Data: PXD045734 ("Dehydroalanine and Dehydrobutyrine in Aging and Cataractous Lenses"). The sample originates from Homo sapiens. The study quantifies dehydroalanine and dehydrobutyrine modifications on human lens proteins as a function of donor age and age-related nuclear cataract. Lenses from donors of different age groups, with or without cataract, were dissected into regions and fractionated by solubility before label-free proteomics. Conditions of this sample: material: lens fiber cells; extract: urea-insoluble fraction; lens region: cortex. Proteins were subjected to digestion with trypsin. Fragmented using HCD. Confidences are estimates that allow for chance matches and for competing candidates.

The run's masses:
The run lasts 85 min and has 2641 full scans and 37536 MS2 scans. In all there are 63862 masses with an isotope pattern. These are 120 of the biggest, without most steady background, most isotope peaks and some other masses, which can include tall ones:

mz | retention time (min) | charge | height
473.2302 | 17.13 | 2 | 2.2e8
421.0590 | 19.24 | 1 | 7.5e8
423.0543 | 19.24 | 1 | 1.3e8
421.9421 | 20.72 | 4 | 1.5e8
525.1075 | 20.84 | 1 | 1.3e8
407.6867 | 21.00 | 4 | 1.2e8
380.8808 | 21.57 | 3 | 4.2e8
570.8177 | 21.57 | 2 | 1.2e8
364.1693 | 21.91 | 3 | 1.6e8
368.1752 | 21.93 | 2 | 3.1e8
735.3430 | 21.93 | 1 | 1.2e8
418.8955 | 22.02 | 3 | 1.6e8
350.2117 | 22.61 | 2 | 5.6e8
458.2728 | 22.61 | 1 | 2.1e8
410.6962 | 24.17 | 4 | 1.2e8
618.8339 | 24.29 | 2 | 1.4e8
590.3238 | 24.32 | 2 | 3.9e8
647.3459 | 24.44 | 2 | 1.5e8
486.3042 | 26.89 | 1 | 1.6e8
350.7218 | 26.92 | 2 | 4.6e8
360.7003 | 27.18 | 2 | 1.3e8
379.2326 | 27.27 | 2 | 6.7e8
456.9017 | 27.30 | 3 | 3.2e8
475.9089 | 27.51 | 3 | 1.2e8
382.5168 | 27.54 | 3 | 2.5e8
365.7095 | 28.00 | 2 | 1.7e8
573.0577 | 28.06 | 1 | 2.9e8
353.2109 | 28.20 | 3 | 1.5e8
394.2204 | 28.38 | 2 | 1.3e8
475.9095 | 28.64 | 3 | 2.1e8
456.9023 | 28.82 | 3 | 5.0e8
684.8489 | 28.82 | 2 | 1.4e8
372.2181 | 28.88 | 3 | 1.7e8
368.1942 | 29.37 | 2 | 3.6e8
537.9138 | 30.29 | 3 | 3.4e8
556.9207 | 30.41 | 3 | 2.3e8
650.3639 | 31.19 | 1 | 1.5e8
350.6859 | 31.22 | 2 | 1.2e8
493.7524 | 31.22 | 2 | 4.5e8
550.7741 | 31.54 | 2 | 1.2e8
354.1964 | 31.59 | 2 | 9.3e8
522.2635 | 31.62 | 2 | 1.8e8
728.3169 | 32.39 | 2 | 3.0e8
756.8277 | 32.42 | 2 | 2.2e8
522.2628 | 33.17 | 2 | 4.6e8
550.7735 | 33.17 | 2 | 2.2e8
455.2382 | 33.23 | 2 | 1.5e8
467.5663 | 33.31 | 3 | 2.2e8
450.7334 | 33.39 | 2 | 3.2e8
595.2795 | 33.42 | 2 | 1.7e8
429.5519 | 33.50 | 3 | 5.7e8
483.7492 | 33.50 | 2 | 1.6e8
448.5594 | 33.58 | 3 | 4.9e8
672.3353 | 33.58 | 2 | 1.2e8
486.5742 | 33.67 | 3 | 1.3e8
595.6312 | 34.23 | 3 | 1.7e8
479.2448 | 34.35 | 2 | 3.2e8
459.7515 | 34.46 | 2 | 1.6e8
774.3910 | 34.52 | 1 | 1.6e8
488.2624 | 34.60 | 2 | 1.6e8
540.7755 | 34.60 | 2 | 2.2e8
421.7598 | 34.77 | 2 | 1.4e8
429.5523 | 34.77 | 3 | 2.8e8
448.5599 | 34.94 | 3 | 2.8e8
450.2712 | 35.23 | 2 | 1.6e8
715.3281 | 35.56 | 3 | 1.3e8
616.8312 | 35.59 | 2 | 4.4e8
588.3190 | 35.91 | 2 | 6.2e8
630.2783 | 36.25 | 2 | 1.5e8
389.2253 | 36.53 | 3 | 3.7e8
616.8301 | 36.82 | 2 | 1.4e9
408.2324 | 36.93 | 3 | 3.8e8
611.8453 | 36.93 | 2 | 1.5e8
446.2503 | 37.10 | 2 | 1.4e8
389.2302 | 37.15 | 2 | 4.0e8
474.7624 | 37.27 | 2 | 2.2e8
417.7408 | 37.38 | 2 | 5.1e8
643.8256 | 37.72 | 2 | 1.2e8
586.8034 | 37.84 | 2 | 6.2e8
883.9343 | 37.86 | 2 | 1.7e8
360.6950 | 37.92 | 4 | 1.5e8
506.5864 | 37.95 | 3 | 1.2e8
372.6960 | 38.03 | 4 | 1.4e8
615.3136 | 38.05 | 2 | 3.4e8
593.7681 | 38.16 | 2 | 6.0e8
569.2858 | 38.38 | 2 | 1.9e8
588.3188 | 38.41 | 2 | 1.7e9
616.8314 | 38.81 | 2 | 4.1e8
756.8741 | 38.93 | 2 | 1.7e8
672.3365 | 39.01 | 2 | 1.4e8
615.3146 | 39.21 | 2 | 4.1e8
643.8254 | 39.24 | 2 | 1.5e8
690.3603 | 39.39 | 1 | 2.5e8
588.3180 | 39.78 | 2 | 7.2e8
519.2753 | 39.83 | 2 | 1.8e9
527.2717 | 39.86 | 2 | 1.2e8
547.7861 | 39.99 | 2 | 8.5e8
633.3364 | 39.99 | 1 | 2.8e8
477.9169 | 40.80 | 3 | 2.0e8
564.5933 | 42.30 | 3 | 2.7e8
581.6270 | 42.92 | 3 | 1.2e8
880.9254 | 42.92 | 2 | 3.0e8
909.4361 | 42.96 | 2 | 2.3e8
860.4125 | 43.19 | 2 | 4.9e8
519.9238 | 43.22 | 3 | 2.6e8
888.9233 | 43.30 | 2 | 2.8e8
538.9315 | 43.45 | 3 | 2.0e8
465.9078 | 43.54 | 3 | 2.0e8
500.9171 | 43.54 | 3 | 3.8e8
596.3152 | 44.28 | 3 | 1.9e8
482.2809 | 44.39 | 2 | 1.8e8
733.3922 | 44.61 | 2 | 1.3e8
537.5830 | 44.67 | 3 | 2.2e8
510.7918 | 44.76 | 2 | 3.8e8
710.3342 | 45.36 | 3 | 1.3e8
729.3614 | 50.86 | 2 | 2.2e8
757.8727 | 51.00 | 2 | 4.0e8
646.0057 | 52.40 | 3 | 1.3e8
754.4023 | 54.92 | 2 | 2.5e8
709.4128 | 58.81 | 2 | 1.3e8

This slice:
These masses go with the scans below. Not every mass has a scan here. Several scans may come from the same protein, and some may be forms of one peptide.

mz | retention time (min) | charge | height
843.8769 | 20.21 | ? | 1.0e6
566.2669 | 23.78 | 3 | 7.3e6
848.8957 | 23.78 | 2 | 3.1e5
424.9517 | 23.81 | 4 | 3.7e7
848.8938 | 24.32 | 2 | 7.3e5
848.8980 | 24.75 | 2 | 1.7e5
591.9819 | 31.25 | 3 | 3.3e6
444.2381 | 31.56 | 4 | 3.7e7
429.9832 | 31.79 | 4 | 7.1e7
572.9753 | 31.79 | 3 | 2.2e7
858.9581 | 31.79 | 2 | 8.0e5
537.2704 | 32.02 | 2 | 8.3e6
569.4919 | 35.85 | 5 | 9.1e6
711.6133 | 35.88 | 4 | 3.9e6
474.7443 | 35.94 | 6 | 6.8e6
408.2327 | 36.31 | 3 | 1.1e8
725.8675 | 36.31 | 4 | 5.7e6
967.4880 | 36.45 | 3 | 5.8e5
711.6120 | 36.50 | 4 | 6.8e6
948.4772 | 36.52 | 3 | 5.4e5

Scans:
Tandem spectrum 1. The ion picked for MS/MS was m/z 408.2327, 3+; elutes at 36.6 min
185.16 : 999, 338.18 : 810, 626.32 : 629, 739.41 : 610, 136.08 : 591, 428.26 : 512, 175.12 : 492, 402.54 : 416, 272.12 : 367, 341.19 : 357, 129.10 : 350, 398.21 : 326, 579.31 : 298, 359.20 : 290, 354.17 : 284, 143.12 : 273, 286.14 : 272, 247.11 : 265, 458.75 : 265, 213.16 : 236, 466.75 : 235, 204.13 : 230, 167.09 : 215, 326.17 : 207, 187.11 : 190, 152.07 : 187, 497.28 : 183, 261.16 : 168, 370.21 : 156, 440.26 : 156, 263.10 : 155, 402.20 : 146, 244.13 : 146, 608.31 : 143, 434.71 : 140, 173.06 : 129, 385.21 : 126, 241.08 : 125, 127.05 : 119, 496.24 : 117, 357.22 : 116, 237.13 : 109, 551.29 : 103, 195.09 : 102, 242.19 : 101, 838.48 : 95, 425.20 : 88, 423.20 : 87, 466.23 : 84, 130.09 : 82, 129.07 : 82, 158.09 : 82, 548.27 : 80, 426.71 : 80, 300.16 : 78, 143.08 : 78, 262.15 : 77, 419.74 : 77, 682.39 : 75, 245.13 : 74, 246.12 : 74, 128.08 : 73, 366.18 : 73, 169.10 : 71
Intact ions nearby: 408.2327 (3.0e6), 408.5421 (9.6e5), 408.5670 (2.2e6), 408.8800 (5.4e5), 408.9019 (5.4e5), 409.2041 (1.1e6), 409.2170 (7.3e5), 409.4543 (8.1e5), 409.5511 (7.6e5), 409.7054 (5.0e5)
Ions assigned: 204.13 y2 +GK, 398.21 y3 +H(+57.02), 497.28 y4 +V, 626.32 y5 +E, 739.41 y6 +I, 370.21 y6(2+), 838.48 y7 +V, 419.74 y7(2+), 213.16 b2 +VL, 385.21 b4 +GD, 129.10 y1-H2O, 130.09 y1-NH3, 187.11 y2-NH3, 608.31 y5-H2O, 185.16 a2, 242.19 a3, 272.12 int. GDV, 286.14 int. LGD, 423.20 int. EVH(+57.02)
Best hit: VLGDVIEVH(+57.02)GK
How sure: 45%
Not ruled out: VLGDVIE(+57.02)VHGK (25%)

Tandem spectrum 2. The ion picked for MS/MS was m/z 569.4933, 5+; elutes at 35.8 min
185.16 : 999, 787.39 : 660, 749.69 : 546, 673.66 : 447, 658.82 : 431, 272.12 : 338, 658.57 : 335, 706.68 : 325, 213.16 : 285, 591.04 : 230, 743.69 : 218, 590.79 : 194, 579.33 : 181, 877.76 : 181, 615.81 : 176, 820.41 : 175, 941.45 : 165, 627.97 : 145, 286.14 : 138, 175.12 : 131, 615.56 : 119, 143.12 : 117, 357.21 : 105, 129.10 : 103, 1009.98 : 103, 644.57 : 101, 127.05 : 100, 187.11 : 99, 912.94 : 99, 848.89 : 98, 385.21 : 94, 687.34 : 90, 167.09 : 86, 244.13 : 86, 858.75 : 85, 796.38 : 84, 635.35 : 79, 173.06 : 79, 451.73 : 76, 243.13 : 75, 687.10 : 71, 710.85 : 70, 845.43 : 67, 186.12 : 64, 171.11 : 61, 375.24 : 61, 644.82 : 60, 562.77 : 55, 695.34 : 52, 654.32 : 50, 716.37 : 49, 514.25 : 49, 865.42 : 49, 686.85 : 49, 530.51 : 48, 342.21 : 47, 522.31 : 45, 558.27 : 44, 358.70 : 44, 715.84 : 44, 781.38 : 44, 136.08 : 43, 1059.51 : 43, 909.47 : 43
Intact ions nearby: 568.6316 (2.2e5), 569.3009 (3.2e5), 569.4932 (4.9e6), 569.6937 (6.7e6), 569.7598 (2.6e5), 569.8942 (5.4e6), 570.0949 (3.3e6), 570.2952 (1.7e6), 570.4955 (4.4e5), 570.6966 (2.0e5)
Ions assigned: 175.12 y1 +R, 375.24 y3 +IS, 522.31 y4 +F, 579.33 y5 +G, 358.70 y6(2+) +H, 845.43 y7 +E, 687.34 y11(2+), 848.89 y13(2+) +H(+57.02)E, 912.94 y14(2+) +K, 941.45 y15(2+) +G, 627.97 y15(3+), 1009.98 y16(2+) +H, 673.66 y16(3+), 1059.51 y17(2+) +V, 706.68 y17(3+), 749.69 y18(3+) +E, 787.39 y19(3+) +I, 820.41 y20(3+) +V, 858.75 y21(3+) +D, 877.76 y22(3+) +G, 213.16 b2 +VL, 385.21 b4 +GD, 185.16 a2, 357.21 a4, 143.12 int. LG-CO, 171.11 int. LG, 173.06 int. GD, 186.12 int. GK, 243.13 int. IE, 272.12 int. GDV, 286.14 int. LGD
Best hit: VLGDVIEVHGKH(+57.02)EERQDEHGFISR
How sure: 20%
Not ruled out: VLGDVIEVHGKHEE(+57.02)RQDEHGFISR (20%); VLGDVIEVHGKHEERQD(+57.02)EHGFISR (10%); VLGDVIEVHGKHEERQDE(+57.02)HGFISR (5%)

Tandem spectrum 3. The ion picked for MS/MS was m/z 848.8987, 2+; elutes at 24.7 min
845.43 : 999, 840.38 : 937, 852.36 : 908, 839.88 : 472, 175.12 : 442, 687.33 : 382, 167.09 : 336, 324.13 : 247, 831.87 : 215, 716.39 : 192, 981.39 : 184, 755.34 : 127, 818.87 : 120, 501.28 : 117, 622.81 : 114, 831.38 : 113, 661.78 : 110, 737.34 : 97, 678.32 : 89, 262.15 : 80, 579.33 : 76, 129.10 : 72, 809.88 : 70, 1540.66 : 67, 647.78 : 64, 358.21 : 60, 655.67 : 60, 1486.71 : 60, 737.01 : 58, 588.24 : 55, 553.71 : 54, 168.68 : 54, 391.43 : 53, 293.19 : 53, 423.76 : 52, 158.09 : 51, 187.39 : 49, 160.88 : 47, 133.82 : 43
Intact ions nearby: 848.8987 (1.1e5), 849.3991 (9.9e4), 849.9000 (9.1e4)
Ions assigned: 175.12 y1 +R, 262.15 y2 +S, 579.33 y5 +GFI, 716.39 y6 +H, 845.43 y7 +E, 622.81 y10(2+) +RQD, 687.33 y11(2+) +E, 324.13 b2 +(+57.02)-HE, 737.34 b5 +ERQ, 852.36 b6 +D, 981.39 b7 +E, 588.24 b9(2+) +HG, 661.78 b10(2+) +F, 158.09 y1-NH3, 358.21 y3-NH3, 678.32 y11-H2O(2+), 167.09 a1, 839.88 precursor-H2O(2+), 840.38 precursor-NH3(2+)
Best hit: (+57.02)-HEERQDEHGFISR
How sure: 40%
Not ruled out: H(+57.02)EERQDEHGFISR (20%); HE(+57.02)ERQDEHGFISR (10%)

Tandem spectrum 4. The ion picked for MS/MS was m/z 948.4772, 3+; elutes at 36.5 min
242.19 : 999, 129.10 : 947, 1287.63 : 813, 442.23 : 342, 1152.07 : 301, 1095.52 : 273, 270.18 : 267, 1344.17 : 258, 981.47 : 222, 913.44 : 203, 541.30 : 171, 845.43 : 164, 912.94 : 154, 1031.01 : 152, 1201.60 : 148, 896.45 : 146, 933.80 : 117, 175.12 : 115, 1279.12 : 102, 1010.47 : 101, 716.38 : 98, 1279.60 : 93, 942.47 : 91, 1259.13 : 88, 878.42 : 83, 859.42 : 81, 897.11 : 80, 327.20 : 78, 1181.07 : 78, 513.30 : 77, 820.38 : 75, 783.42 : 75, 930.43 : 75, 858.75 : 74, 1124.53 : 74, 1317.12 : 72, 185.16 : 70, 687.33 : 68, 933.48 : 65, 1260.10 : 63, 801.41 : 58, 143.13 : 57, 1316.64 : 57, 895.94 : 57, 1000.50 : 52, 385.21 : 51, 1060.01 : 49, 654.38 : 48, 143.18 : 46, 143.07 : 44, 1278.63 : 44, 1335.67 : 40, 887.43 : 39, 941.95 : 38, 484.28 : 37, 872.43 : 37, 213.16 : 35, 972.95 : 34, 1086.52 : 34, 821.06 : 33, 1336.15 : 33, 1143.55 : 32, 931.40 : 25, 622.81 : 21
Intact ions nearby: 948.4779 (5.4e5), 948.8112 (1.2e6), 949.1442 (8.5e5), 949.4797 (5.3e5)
Ions assigned: 175.12 y1 +R, 716.38 y6, 845.43 y7 +E, 622.81 y10(2+) +RQD, 687.33 y11(2+) +E, 820.38 y13(2+) +HE, 912.94 y15(2+) +GK, 981.47 y16(2+) +H, 1031.01 y17(2+) +V, 1095.52 y18(2+) +E, 1152.07 y19(2+) +I, 1201.60 y20(2+) +V, 1259.13 y21(2+) +D, 1287.63 y22(2+) +G, 858.75 y22(3+), 1344.17 y23(2+) +L, 896.45 y23(3+), 270.18 b2 +(+57.02)-VL, 327.20 b3 +G, 442.23 b4 +D, 541.30 b5 +V, 654.38 b6 +I, 783.42 b7 +E, 972.95 y16-NH3(2+), 1086.52 y18-H2O(2+), 1143.55 y19-NH3(2+), 1278.63 y22-H2O(2+), 1279.12 y22-NH3(2+), 1335.67 y23-NH3(2+), 933.48 b16-H2O(2+), 1124.53 b19-NH3(2+), 129.10 a1, 242.19 a2, 513.30 a5, 185.16 int. VI-CO, 213.16 int. VI, 385.21 int. LGDV, 913.44 y15(2+) iso1
Best hit: (+57.02)-VLGDVIEVHGKHEERQDEHGFISR
How sure: 85%

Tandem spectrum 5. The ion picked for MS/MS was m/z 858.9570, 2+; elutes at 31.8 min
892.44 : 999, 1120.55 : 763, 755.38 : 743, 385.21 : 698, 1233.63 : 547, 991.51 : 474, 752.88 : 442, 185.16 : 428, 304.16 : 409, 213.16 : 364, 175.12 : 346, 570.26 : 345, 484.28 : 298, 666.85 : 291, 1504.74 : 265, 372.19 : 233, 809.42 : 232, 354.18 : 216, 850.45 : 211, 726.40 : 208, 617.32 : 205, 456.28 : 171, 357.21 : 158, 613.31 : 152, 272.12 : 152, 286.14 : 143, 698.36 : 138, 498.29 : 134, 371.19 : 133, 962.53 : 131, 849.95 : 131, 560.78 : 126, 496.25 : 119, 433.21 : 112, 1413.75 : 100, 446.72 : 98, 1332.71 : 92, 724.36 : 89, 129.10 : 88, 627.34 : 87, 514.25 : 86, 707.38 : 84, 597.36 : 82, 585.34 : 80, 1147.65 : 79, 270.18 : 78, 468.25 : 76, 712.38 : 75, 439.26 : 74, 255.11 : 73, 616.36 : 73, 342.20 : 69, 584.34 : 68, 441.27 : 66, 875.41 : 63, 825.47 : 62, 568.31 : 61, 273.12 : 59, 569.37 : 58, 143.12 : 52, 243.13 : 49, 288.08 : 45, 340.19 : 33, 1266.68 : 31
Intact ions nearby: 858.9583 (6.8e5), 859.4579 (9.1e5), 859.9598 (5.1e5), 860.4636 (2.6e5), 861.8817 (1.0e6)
Ions assigned: 175.12 y1 +R, 304.16 y2 +E, 433.21 y3 +E, 570.26 y4 +H, 698.36 y5 +K, 755.38 y6 +G, 892.44 y7 +H, 446.72 y7(2+), 991.51 y8 +V, 496.25 y8(2+), 1120.55 y9 +E, 560.78 y9(2+), 1233.63 y10 +I, 617.32 y10(2+), 1332.71 y11 +V, 666.85 y11(2+), 724.36 y12(2+) +D, 1504.74 y13 +G, 752.88 y13(2+), 809.42 y14(2+) +L, 213.16 b2 +VL, 270.18 b3 +G, 385.21 b4 +D, 484.28 b5 +V, 597.36 b6 +I, 726.40 b7 +E, 825.47 b8 +V, 962.53 b9 +H, 1147.65 b11 +GK, 1413.75 b13 +HE, 707.38 b13(2+), 875.41 y7-NH3, 185.16 a2, 357.21 a4, 456.28 a5, 569.37 a6, 849.95 precursor-H2O(2+), 243.13 int. IE, 272.12 int. GDV, 286.14 int. LGD, 342.20 int. VIE, 441.27 int. VIEV, 850.45 precursor-H2O(2+) iso1
Best hit: VLGDVIEVHGKHEER
How sure: 99%

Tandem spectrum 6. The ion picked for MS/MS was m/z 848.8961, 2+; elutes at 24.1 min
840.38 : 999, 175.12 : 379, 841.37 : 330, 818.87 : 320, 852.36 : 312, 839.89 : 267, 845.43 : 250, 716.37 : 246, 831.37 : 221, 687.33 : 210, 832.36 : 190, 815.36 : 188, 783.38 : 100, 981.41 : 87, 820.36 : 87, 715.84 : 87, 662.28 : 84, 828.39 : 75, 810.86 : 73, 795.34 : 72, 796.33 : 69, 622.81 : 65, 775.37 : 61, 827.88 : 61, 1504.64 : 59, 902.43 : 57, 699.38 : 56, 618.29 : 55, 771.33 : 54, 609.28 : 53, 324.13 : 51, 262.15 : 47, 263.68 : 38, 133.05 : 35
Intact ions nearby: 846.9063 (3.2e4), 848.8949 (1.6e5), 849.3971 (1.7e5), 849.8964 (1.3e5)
Ions assigned: 175.12 y1 +R, 262.15 y2 +S, 845.43 y7, 622.81 y10(2+) +RQD, 687.33 y11(2+) +E, 324.13 b2 +(+57.02)-HE, 609.28 b4 +ER, 852.36 b6 +QD, 981.41 b7 +E, 828.39 y7-NH3, 1504.64 b12-H2O, 839.89 precursor-H2O(2+), 840.38 precursor-NH3(2+)
Best hit: (+57.02)-HEERQDEHGFISR
How sure: 35%
Not ruled out: H(+57.02)EERQDEHGFISR (25%); HE(+57.02)ERQDEHGFISR (10%)

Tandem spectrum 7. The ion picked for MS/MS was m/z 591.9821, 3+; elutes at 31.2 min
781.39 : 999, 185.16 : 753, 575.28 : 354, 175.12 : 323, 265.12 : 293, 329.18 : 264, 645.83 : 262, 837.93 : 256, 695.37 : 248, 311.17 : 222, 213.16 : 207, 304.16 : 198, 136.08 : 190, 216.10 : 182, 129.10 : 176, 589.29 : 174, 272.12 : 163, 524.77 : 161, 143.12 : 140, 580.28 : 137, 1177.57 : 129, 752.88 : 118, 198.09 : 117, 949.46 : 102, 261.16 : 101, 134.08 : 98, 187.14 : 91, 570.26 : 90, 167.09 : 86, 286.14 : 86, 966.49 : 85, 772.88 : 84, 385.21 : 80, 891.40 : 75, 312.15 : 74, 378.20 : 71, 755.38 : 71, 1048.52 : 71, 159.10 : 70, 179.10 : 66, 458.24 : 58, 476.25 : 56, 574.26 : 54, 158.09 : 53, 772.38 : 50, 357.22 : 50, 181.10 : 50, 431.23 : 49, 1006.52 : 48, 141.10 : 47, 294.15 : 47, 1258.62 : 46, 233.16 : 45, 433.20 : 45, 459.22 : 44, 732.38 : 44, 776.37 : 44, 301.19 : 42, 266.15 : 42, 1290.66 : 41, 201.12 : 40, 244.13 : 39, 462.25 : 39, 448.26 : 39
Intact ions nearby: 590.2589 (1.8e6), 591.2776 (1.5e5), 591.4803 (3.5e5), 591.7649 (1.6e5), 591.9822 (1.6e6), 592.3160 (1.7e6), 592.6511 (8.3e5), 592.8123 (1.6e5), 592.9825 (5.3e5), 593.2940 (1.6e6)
Against scan 5, this peptide measures about 57.03 Da heavier. The peaks in common include scan 5's b2, b4, y1, y2, y3, y4 and y6. Moved by the same mass, divided by the ion's charge: scan 5's y7 to 949.46, y8 to 1048.52, y8(2+) to 524.77, y9 to 1177.57, y9(2+) to 589.29.
Ions assigned: 175.12 y1 +R, 304.16 y2 +E, 433.20 y3 +E, 570.26 y4 +H, 755.38 y6 +GK, 949.46 y7 +H(+57.02), 1048.52 y8 +V, 524.77 y8(2+), 1177.57 y9 +E, 589.29 y9(2+), 1290.66 y10 +I, 645.83 y10(2+), 695.37 y11(2+) +V, 752.88 y12(2+) +D, 781.39 y13(2+) +G, 837.93 y14(2+) +L, 213.16 b2 +VL, 385.21 b4 +GD, 158.09 y1-NH3, 580.28 y9-H2O(2+), 772.38 y13-H2O(2+), 772.88 y13-NH3(2+), 185.16 a2, 357.22 a4, 272.12 int. GDV, 286.14 int. LGD
Best hit: VLGDVIEVH(+57.02)GKHEER
How sure: 70%
Not ruled out: VLGDVIEVHGK(+57.02)HEER (5%)

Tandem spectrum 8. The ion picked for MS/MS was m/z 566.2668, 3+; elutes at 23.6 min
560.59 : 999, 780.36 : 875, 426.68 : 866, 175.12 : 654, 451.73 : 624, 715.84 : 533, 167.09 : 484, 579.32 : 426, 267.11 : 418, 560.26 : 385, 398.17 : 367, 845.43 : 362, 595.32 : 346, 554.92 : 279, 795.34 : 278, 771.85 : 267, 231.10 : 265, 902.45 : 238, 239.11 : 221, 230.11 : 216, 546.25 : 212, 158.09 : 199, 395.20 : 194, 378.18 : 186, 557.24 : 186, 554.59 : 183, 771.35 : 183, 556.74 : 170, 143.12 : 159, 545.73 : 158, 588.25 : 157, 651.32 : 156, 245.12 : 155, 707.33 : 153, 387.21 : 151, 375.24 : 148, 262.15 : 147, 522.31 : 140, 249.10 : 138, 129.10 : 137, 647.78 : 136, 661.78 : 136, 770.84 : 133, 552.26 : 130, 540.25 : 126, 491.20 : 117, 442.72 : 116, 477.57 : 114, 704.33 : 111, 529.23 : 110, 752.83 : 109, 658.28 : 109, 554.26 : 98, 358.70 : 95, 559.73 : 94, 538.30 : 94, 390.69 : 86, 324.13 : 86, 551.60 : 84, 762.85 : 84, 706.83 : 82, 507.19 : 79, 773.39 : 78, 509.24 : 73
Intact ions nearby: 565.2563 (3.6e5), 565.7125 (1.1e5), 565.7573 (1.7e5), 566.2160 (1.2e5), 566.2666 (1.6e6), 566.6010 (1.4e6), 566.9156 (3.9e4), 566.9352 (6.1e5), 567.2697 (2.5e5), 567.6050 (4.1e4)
Ions assigned: 175.12 y1 +R, 262.15 y2 +S, 375.24 y3 +I, 522.31 y4 +F, 579.32 y5 +G, 358.70 y6(2+) +H, 902.45 y7 +E(+57.02), 451.73 y7(2+), 509.24 y8(2+) +D, 651.32 y10(2+) +RQ, 715.84 y11(2+) +E, 477.57 y11(3+), 780.36 y12(2+) +E, 267.11 b2 +HE, 552.26 b4 +ER, 795.34 b6 +QD, 398.17 b6(2+), 491.20 b7(2+) +E(+57.02), 559.73 b8(2+) +H, 588.25 b9(2+) +G, 661.78 b10(2+) +F, 158.09 y1-NH3, 245.12 y2-NH3, 442.72 y7-H2O(2+), 706.83 y11-H2O(2+), 707.33 y11-NH3(2+), 771.35 y12-H2O(2+), 771.85 y12-NH3(2+), 249.10 b2-H2O, 752.83 b12-H2O(2+), 239.11 a2, 560.26 precursor-H2O(3+), 560.59 precursor-NH3(3+), 324.13 int. E(+57.02)H, 529.23 int. ERQD
Best hit: HEERQDE(+57.02)HGFISR
How sure: 65%
Not ruled out: HEERQDEH(+57.02)GFISR (20%)

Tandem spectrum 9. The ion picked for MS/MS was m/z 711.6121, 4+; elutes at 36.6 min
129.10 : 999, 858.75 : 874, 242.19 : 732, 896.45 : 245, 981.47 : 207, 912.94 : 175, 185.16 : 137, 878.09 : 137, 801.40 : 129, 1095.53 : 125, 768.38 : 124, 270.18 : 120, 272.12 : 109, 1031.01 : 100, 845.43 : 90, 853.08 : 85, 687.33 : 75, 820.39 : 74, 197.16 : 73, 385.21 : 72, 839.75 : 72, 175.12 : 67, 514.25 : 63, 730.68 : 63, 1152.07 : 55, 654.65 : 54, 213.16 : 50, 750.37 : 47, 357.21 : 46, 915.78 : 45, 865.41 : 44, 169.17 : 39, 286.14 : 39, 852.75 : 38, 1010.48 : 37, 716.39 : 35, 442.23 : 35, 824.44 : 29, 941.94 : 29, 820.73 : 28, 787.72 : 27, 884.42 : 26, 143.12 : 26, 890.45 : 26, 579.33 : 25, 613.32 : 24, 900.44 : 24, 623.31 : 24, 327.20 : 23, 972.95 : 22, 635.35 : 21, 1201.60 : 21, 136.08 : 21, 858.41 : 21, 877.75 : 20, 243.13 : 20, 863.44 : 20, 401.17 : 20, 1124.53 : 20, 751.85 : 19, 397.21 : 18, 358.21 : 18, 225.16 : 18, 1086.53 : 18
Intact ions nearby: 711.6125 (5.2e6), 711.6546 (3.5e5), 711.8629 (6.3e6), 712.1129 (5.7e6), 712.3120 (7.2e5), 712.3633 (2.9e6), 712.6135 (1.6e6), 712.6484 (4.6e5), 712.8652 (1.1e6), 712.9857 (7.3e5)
Ions assigned: 175.12 y1 +R, 579.33 y5, 716.39 y6 +H, 845.43 y7 +E, 687.33 y11(2+), 751.85 y12(2+) +E, 820.39 y13(2+) +H, 884.42 y14(2+) +K, 912.94 y15(2+) +G, 981.47 y16(2+) +H, 654.65 y16(3+), 1031.01 y17(2+) +V, 1095.53 y18(2+) +E, 730.68 y18(3+), 1152.07 y19(2+) +I, 768.38 y19(3+), 1201.60 y20(2+) +V, 801.40 y20(3+), 839.75 y21(3+) +D, 858.75 y22(3+) +G, 896.45 y23(3+) +L, 270.18 b2 +(+57.02)-VL, 327.20 b3 +G, 442.23 b4 +D, 358.21 y3-NH3, 129.10 a1, 242.19 a2, 185.16 int. VI-CO, 213.16 int. VI, 243.13 int. IE, 272.12 int. GDV, 286.14 int. LGD, 385.21 int. LGDV
Best hit: (+57.02)-VLGDVIEVHGKHEERQDEHGFISR
How sure: 35%
Not ruled out: VLGD(+57.02)VIEVHGKHEERQDEHGFISR (20%)

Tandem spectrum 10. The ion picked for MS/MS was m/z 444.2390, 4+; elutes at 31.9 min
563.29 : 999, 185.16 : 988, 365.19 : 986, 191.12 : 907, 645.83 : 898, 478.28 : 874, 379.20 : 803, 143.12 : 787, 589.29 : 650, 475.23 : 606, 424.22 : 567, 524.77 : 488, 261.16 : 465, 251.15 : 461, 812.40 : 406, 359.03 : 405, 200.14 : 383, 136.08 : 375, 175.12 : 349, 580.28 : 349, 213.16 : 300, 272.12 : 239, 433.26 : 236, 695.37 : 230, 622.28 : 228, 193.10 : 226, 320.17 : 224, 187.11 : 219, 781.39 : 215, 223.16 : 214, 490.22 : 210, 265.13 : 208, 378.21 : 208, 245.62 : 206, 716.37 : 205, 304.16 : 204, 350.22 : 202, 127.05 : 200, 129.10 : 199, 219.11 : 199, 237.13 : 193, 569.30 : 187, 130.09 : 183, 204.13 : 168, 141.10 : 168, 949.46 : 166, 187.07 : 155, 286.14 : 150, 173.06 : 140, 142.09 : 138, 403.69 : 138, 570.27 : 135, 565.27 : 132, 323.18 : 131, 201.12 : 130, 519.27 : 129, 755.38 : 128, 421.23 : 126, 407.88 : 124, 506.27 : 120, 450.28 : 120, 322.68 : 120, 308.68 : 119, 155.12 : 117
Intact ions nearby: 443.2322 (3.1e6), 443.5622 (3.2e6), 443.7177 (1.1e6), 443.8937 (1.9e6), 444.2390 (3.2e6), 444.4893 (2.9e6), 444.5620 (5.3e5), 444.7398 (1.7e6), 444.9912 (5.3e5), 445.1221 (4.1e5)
Ions assigned: 175.12 y1 +R, 304.16 y2 +E, 490.22 y3 +E(+57.02), 245.62 y3(2+), 755.38 y5 +KH, 812.40 y6 +G, 949.46 y7 +H, 475.23 y7(2+), 524.77 y8(2+) +V, 589.29 y9(2+) +E, 645.83 y10(2+) +I, 695.37 y11(2+) +V, 781.39 y13(2+) +GD, 213.16 b2 +VL, 580.28 y9-H2O(2+), 185.16 a2, 272.12 int. GDV, 286.14 int. LGD, 323.18 int. HGK
Best hit: VLGDVIEVHGKHE(+57.02)ER
How sure: 30%
Not ruled out: VLGDVIEVHGK(+57.02)HEER (25%); VLGDVIEVHGKH(+57.02)EER (10%); VLGDVIEVH(+57.02)GKHEER (10%)

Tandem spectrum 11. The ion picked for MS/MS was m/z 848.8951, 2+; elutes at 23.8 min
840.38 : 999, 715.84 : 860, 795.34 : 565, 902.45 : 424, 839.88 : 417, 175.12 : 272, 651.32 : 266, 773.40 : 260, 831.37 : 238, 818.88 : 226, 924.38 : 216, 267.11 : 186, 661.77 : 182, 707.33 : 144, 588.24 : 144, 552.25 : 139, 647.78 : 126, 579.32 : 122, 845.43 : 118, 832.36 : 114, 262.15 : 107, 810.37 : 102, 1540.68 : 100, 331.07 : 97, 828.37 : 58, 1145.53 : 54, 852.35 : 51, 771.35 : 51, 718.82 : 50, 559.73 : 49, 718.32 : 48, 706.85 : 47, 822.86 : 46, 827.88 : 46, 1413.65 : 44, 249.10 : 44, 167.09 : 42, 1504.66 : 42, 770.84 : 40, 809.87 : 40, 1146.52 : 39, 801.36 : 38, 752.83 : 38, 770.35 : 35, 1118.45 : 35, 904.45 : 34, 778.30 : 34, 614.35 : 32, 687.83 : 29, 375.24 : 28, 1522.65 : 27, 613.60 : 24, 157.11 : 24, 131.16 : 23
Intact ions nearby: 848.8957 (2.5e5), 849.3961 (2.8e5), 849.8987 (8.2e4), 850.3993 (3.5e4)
Ions assigned: 175.12 y1 +R, 262.15 y2 +S, 375.24 y3 +I, 579.32 y5 +GF, 773.40 y6 +H(+57.02), 902.45 y7 +E, 1145.53 y9 +QD, 651.32 y10(2+) +R, 715.84 y11(2+) +E, 267.11 b2 +HE, 552.25 b4 +ER, 795.34 b6 +QD, 924.38 b7 +E, 1118.45 b8 +H(+57.02), 559.73 b8(2+), 588.24 b9(2+) +G, 661.77 b10(2+) +F, 718.32 b11(2+) +I, 1522.65 b12 +S, 157.11 y1-H2O, 1413.65 y11-NH3, 707.33 y11-NH3(2+), 771.35 y12-H2O(2+), 249.10 b2-H2O, 778.30 b6-NH3, 1504.66 b12-H2O, 752.83 b12-H2O(2+), 839.88 precursor-H2O(2+), 840.38 precursor-NH3(2+), 718.82 b11(2+) iso1
Best hit: HEERQDEH(+57.02)GFISR
How sure: 90%

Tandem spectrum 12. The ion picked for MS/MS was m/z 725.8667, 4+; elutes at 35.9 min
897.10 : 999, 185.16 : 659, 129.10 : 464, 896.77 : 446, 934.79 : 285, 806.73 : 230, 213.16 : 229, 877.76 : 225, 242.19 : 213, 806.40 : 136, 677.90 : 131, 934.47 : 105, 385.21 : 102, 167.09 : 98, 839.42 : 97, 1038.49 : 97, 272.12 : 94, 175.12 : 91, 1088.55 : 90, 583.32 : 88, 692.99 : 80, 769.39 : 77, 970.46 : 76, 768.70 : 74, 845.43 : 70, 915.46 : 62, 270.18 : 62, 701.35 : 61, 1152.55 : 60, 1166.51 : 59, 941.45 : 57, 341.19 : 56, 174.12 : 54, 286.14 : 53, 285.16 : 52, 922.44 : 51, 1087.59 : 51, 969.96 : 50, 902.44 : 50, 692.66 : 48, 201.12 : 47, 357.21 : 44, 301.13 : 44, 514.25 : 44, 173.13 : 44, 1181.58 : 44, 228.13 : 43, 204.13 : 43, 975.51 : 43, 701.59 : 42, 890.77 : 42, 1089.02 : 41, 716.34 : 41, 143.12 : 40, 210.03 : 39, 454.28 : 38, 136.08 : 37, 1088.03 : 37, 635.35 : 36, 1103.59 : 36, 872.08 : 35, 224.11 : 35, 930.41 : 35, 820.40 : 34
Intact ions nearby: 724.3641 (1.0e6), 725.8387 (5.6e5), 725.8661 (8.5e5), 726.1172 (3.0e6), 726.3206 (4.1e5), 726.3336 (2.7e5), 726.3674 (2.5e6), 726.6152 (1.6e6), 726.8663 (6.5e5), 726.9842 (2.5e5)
Against scan 4, this peptide measures about 57.03 Da heavier. Recurring here: scan 4's y1 and y7. Shifted by that mass, divided by the ion's charge: scan 4's y15(2+) to 941.45 (y14(2+) here), y22(3+) to 877.76 (y21(3+) here).
Ions assigned: 175.12 y1 +R, 845.43 y7, 941.45 y14(2+), 969.96 y15(2+) +G, 1038.49 y16(2+) +H, 692.66 y16(3+), 1088.03 y17(2+) +V, 1152.55 y18(2+) +E, 768.70 y18(3+), 806.40 y19(3+) +I, 839.42 y20(3+) +V, 877.76 y21(3+) +D, 896.77 y22(3+) +G, 934.47 y23(3+) +L, 213.16 b2 +VL, 270.18 b3 +G, 385.21 b4 +D, 820.40 b14-NH3(2+), 185.16 a2, 242.19 a3, 357.21 a4, 173.13 int. IS-CO, 201.12 int. IS, 272.12 int. GDV, 692.99 y16(3+) iso1, 806.73 y19(3+) iso1, 897.10 y22(3+) iso1, 970.46 y15(2+) iso1
Best hit: VLGDVIEVHGK(+114.03)HEERQDEHGFISR
How sure: 85%

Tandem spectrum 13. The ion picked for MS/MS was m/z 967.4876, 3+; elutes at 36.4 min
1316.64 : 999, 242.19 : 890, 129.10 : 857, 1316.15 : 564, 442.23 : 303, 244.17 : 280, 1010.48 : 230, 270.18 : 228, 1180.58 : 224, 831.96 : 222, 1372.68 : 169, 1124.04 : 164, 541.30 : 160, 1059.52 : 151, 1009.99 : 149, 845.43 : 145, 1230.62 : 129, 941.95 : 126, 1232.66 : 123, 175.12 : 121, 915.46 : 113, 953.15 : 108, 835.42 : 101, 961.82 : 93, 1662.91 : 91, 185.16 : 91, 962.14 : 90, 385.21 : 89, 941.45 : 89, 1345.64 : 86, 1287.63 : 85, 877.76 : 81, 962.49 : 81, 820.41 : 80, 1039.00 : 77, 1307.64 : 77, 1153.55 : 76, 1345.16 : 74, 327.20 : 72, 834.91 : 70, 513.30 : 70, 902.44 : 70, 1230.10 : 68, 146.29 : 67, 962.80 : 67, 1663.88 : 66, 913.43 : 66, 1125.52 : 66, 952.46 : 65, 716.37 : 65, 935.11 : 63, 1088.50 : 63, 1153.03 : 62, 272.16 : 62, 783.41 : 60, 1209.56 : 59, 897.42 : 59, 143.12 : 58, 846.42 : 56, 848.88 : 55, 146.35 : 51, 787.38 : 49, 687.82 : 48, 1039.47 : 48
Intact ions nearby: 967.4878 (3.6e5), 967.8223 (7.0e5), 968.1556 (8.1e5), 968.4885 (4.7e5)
Ions assigned: 175.12 y1 +R, 716.37 y6, 845.43 y7 +E, 1088.50 y9 +QD, 941.45 y14(2+), 1316.15 y21(2+), 877.76 y21(3+), 270.18 b3 +VLG, 385.21 b4 +D, 1307.64 y21-NH3(2+), 820.41 b14-NH3(2+), 962.49 b16-NH3(2+), 1153.03 b19-NH3(2+), 185.16 a2, 242.19 a3, 961.82 precursor-NH3(3+), 941.95 y14(2+) iso1, 1316.64 y21(2+) iso1
Best hit: VLGDVIEVHGK(+114.03)HEERQDEHGFISR
How sure: 35%

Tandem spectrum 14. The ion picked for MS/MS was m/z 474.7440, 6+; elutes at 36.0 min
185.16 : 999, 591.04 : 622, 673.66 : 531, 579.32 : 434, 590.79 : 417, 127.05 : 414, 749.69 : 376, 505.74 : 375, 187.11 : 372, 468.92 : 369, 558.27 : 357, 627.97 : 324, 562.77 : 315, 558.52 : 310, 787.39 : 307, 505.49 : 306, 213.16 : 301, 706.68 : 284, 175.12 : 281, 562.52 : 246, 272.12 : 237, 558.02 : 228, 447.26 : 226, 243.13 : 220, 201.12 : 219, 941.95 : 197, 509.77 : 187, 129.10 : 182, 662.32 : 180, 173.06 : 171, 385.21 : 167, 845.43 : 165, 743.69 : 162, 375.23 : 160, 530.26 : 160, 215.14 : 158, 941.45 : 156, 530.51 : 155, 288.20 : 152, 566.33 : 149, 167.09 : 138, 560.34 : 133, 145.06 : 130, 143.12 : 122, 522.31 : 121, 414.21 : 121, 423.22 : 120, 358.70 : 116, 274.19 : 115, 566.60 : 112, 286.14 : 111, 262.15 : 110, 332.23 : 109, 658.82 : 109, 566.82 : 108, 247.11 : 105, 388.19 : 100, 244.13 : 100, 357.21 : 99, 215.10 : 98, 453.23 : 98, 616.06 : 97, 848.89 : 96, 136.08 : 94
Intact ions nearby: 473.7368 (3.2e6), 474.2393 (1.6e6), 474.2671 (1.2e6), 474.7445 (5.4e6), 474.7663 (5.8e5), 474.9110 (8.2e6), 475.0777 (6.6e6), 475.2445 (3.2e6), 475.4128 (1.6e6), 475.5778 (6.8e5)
Ions assigned: 175.12 y1 +R, 262.15 y2 +S, 375.23 y3 +I, 522.31 y4 +F, 579.32 y5 +G, 358.70 y6(2+) +H, 845.43 y7 +E, 423.22 y7(2+), 848.89 y13(2+), 941.45 y15(2+) +GK, 627.97 y15(3+), 673.66 y16(3+) +H, 706.68 y17(3+) +V, 749.69 y18(3+) +E, 787.39 y19(3+) +I, 213.16 b2 +VL, 385.21 b4 +GD, 414.21 y7-H2O(2+), 185.16 a2, 357.21 a4, 272.12 int. GDV, 286.14 int. LGD, 941.95 y15(2+) iso1
Best hit: VLGDVIEVHGKH(+57.02)EERQDEHGFISR
How sure: 35%
Not ruled out: VLGDVIEVHGKHE(+57.02)ERQDEHGFISR (10%); VLGDVIEVHGKHEE(+57.02)RQDEHGFISR (10%); VLGDVIEVHGKHEERQD(+57.02)EHGFISR (10%)

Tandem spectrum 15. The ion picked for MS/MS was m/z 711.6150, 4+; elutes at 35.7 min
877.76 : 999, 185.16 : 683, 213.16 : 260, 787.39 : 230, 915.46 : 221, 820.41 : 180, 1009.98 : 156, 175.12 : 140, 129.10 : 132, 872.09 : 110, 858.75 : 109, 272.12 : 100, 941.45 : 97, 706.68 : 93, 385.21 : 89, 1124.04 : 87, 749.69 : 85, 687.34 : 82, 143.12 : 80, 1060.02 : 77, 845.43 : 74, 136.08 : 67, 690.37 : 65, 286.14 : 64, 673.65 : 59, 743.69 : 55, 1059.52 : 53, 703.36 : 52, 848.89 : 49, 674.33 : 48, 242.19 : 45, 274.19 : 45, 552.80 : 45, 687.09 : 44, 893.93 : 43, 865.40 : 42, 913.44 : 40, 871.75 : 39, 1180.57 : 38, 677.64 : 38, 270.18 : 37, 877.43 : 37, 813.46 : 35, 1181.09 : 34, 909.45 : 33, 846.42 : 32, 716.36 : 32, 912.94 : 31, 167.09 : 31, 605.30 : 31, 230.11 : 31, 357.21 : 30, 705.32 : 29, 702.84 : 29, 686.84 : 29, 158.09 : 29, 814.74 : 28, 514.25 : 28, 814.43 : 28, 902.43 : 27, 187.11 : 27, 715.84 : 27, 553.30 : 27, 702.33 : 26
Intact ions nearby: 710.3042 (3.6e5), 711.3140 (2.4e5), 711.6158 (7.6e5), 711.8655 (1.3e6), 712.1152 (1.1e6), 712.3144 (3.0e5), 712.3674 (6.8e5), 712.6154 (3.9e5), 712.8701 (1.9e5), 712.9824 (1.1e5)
Ions assigned: 175.12 y1 +R, 845.43 y7, 687.34 y11(2+), 848.89 y13(2+) +H(+57.02)E, 912.94 y14(2+) +K, 941.45 y15(2+) +G, 1009.98 y16(2+) +H, 673.65 y16(3+), 1059.52 y17(2+) +V, 706.68 y17(3+), 1124.04 y18(2+) +E, 749.69 y18(3+), 1180.57 y19(2+) +I, 787.39 y19(3+), 820.41 y20(3+) +V, 858.75 y21(3+) +D, 877.76 y22(3+) +G, 915.46 y23(3+) +L, 686.84 y23(4+), 213.16 b2 +VL, 270.18 b3 +G, 385.21 b4 +D, 158.09 y1-NH3, 185.16 a2, 242.19 a3, 357.21 a4, 272.12 int. GDV, 286.14 int. LGD, 687.09 y23(4+) iso1, 913.44 y14(2+) iso1, 1060.02 y17(2+) iso1
Best hit: VLGDVIEVHGKH(+57.02)EERQDEHGFISR
How sure: 25%
Not ruled out: VLGDVIEVHGKHEE(+57.02)RQDEHGFISR (15%); VLGDVIEVHGKHEERQD(+57.02)EHGFISR (10%); VLGDVIEVHGKHE(+57.02)ERQDEHGFISR (10%)

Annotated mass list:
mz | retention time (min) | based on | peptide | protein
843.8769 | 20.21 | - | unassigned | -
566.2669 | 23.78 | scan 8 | HEERQDE(+57.02)HGFISR (site uncertain) | CRYAB
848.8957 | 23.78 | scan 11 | HEERQDEH(+57.02)GFISR | CRYAB
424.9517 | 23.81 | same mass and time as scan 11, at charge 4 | HEERQDEH(+57.02)GFISR | CRYAB
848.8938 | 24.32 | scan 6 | (+57.02)-HEERQDEHGFISR (only a guess) | CRYAB, if the peptide is right
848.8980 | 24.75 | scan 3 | (+57.02)-HEERQDEHGFISR (only a guess) | CRYAB, if the peptide is right
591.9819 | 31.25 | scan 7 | VLGDVIEVH(+57.02)GKHEER (uncertain) | CRYAB, if the peptide is right
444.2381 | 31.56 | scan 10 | VLGDVIEVHGKHE(+57.02)ER (only a guess) | CRYAB, if the peptide is right
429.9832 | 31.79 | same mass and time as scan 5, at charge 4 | VLGDVIEVHGKHEER | CRYAB
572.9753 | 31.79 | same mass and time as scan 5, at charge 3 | VLGDVIEVHGKHEER | CRYAB
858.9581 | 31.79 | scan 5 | VLGDVIEVHGKHEER | CRYAB
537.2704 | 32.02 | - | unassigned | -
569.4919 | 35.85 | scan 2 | VLGDVIEVHGKH(+57.02)EERQDEHGFISR (only a guess) | CRYAB, if the peptide is right
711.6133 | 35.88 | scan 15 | VLGDVIEVHGKH(+57.02)EERQDEHGFISR (only a guess) | CRYAB, if the peptide is right
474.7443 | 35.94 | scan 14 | VLGDVIEVHGKH(+57.02)EERQDEHGFISR (only a guess) | CRYAB, if the peptide is right
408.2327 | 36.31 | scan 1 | VLGDVIEVH(+57.02)GK (only a guess) | CRYAB, if the peptide is right
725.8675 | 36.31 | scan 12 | VLGDVIEVHGK(+114.03)HEERQDEHGFISR | CRYAB
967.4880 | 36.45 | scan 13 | VLGDVIEVHGK(+114.03)HEERQDEHGFISR (only a guess) | CRYAB, if the peptide is right
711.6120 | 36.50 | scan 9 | (+57.02)-VLGDVIEVHGKHEERQDEHGFISR (only a guess) | CRYAB, if the peptide is right
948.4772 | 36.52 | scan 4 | (+57.02)-VLGDVIEVHGKHEERQDEHGFISR | CRYAB

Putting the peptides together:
- Scans 4, 5, 8, 11 and 12: 3 peptides of Alpha-crystallin B chain (CRYAB, P02511). These scans cover residues 93-116 of its 175 residues. Scans 1, 2, 3, 6, 7, 9, 10, 13, 14 and 15 may belong here too.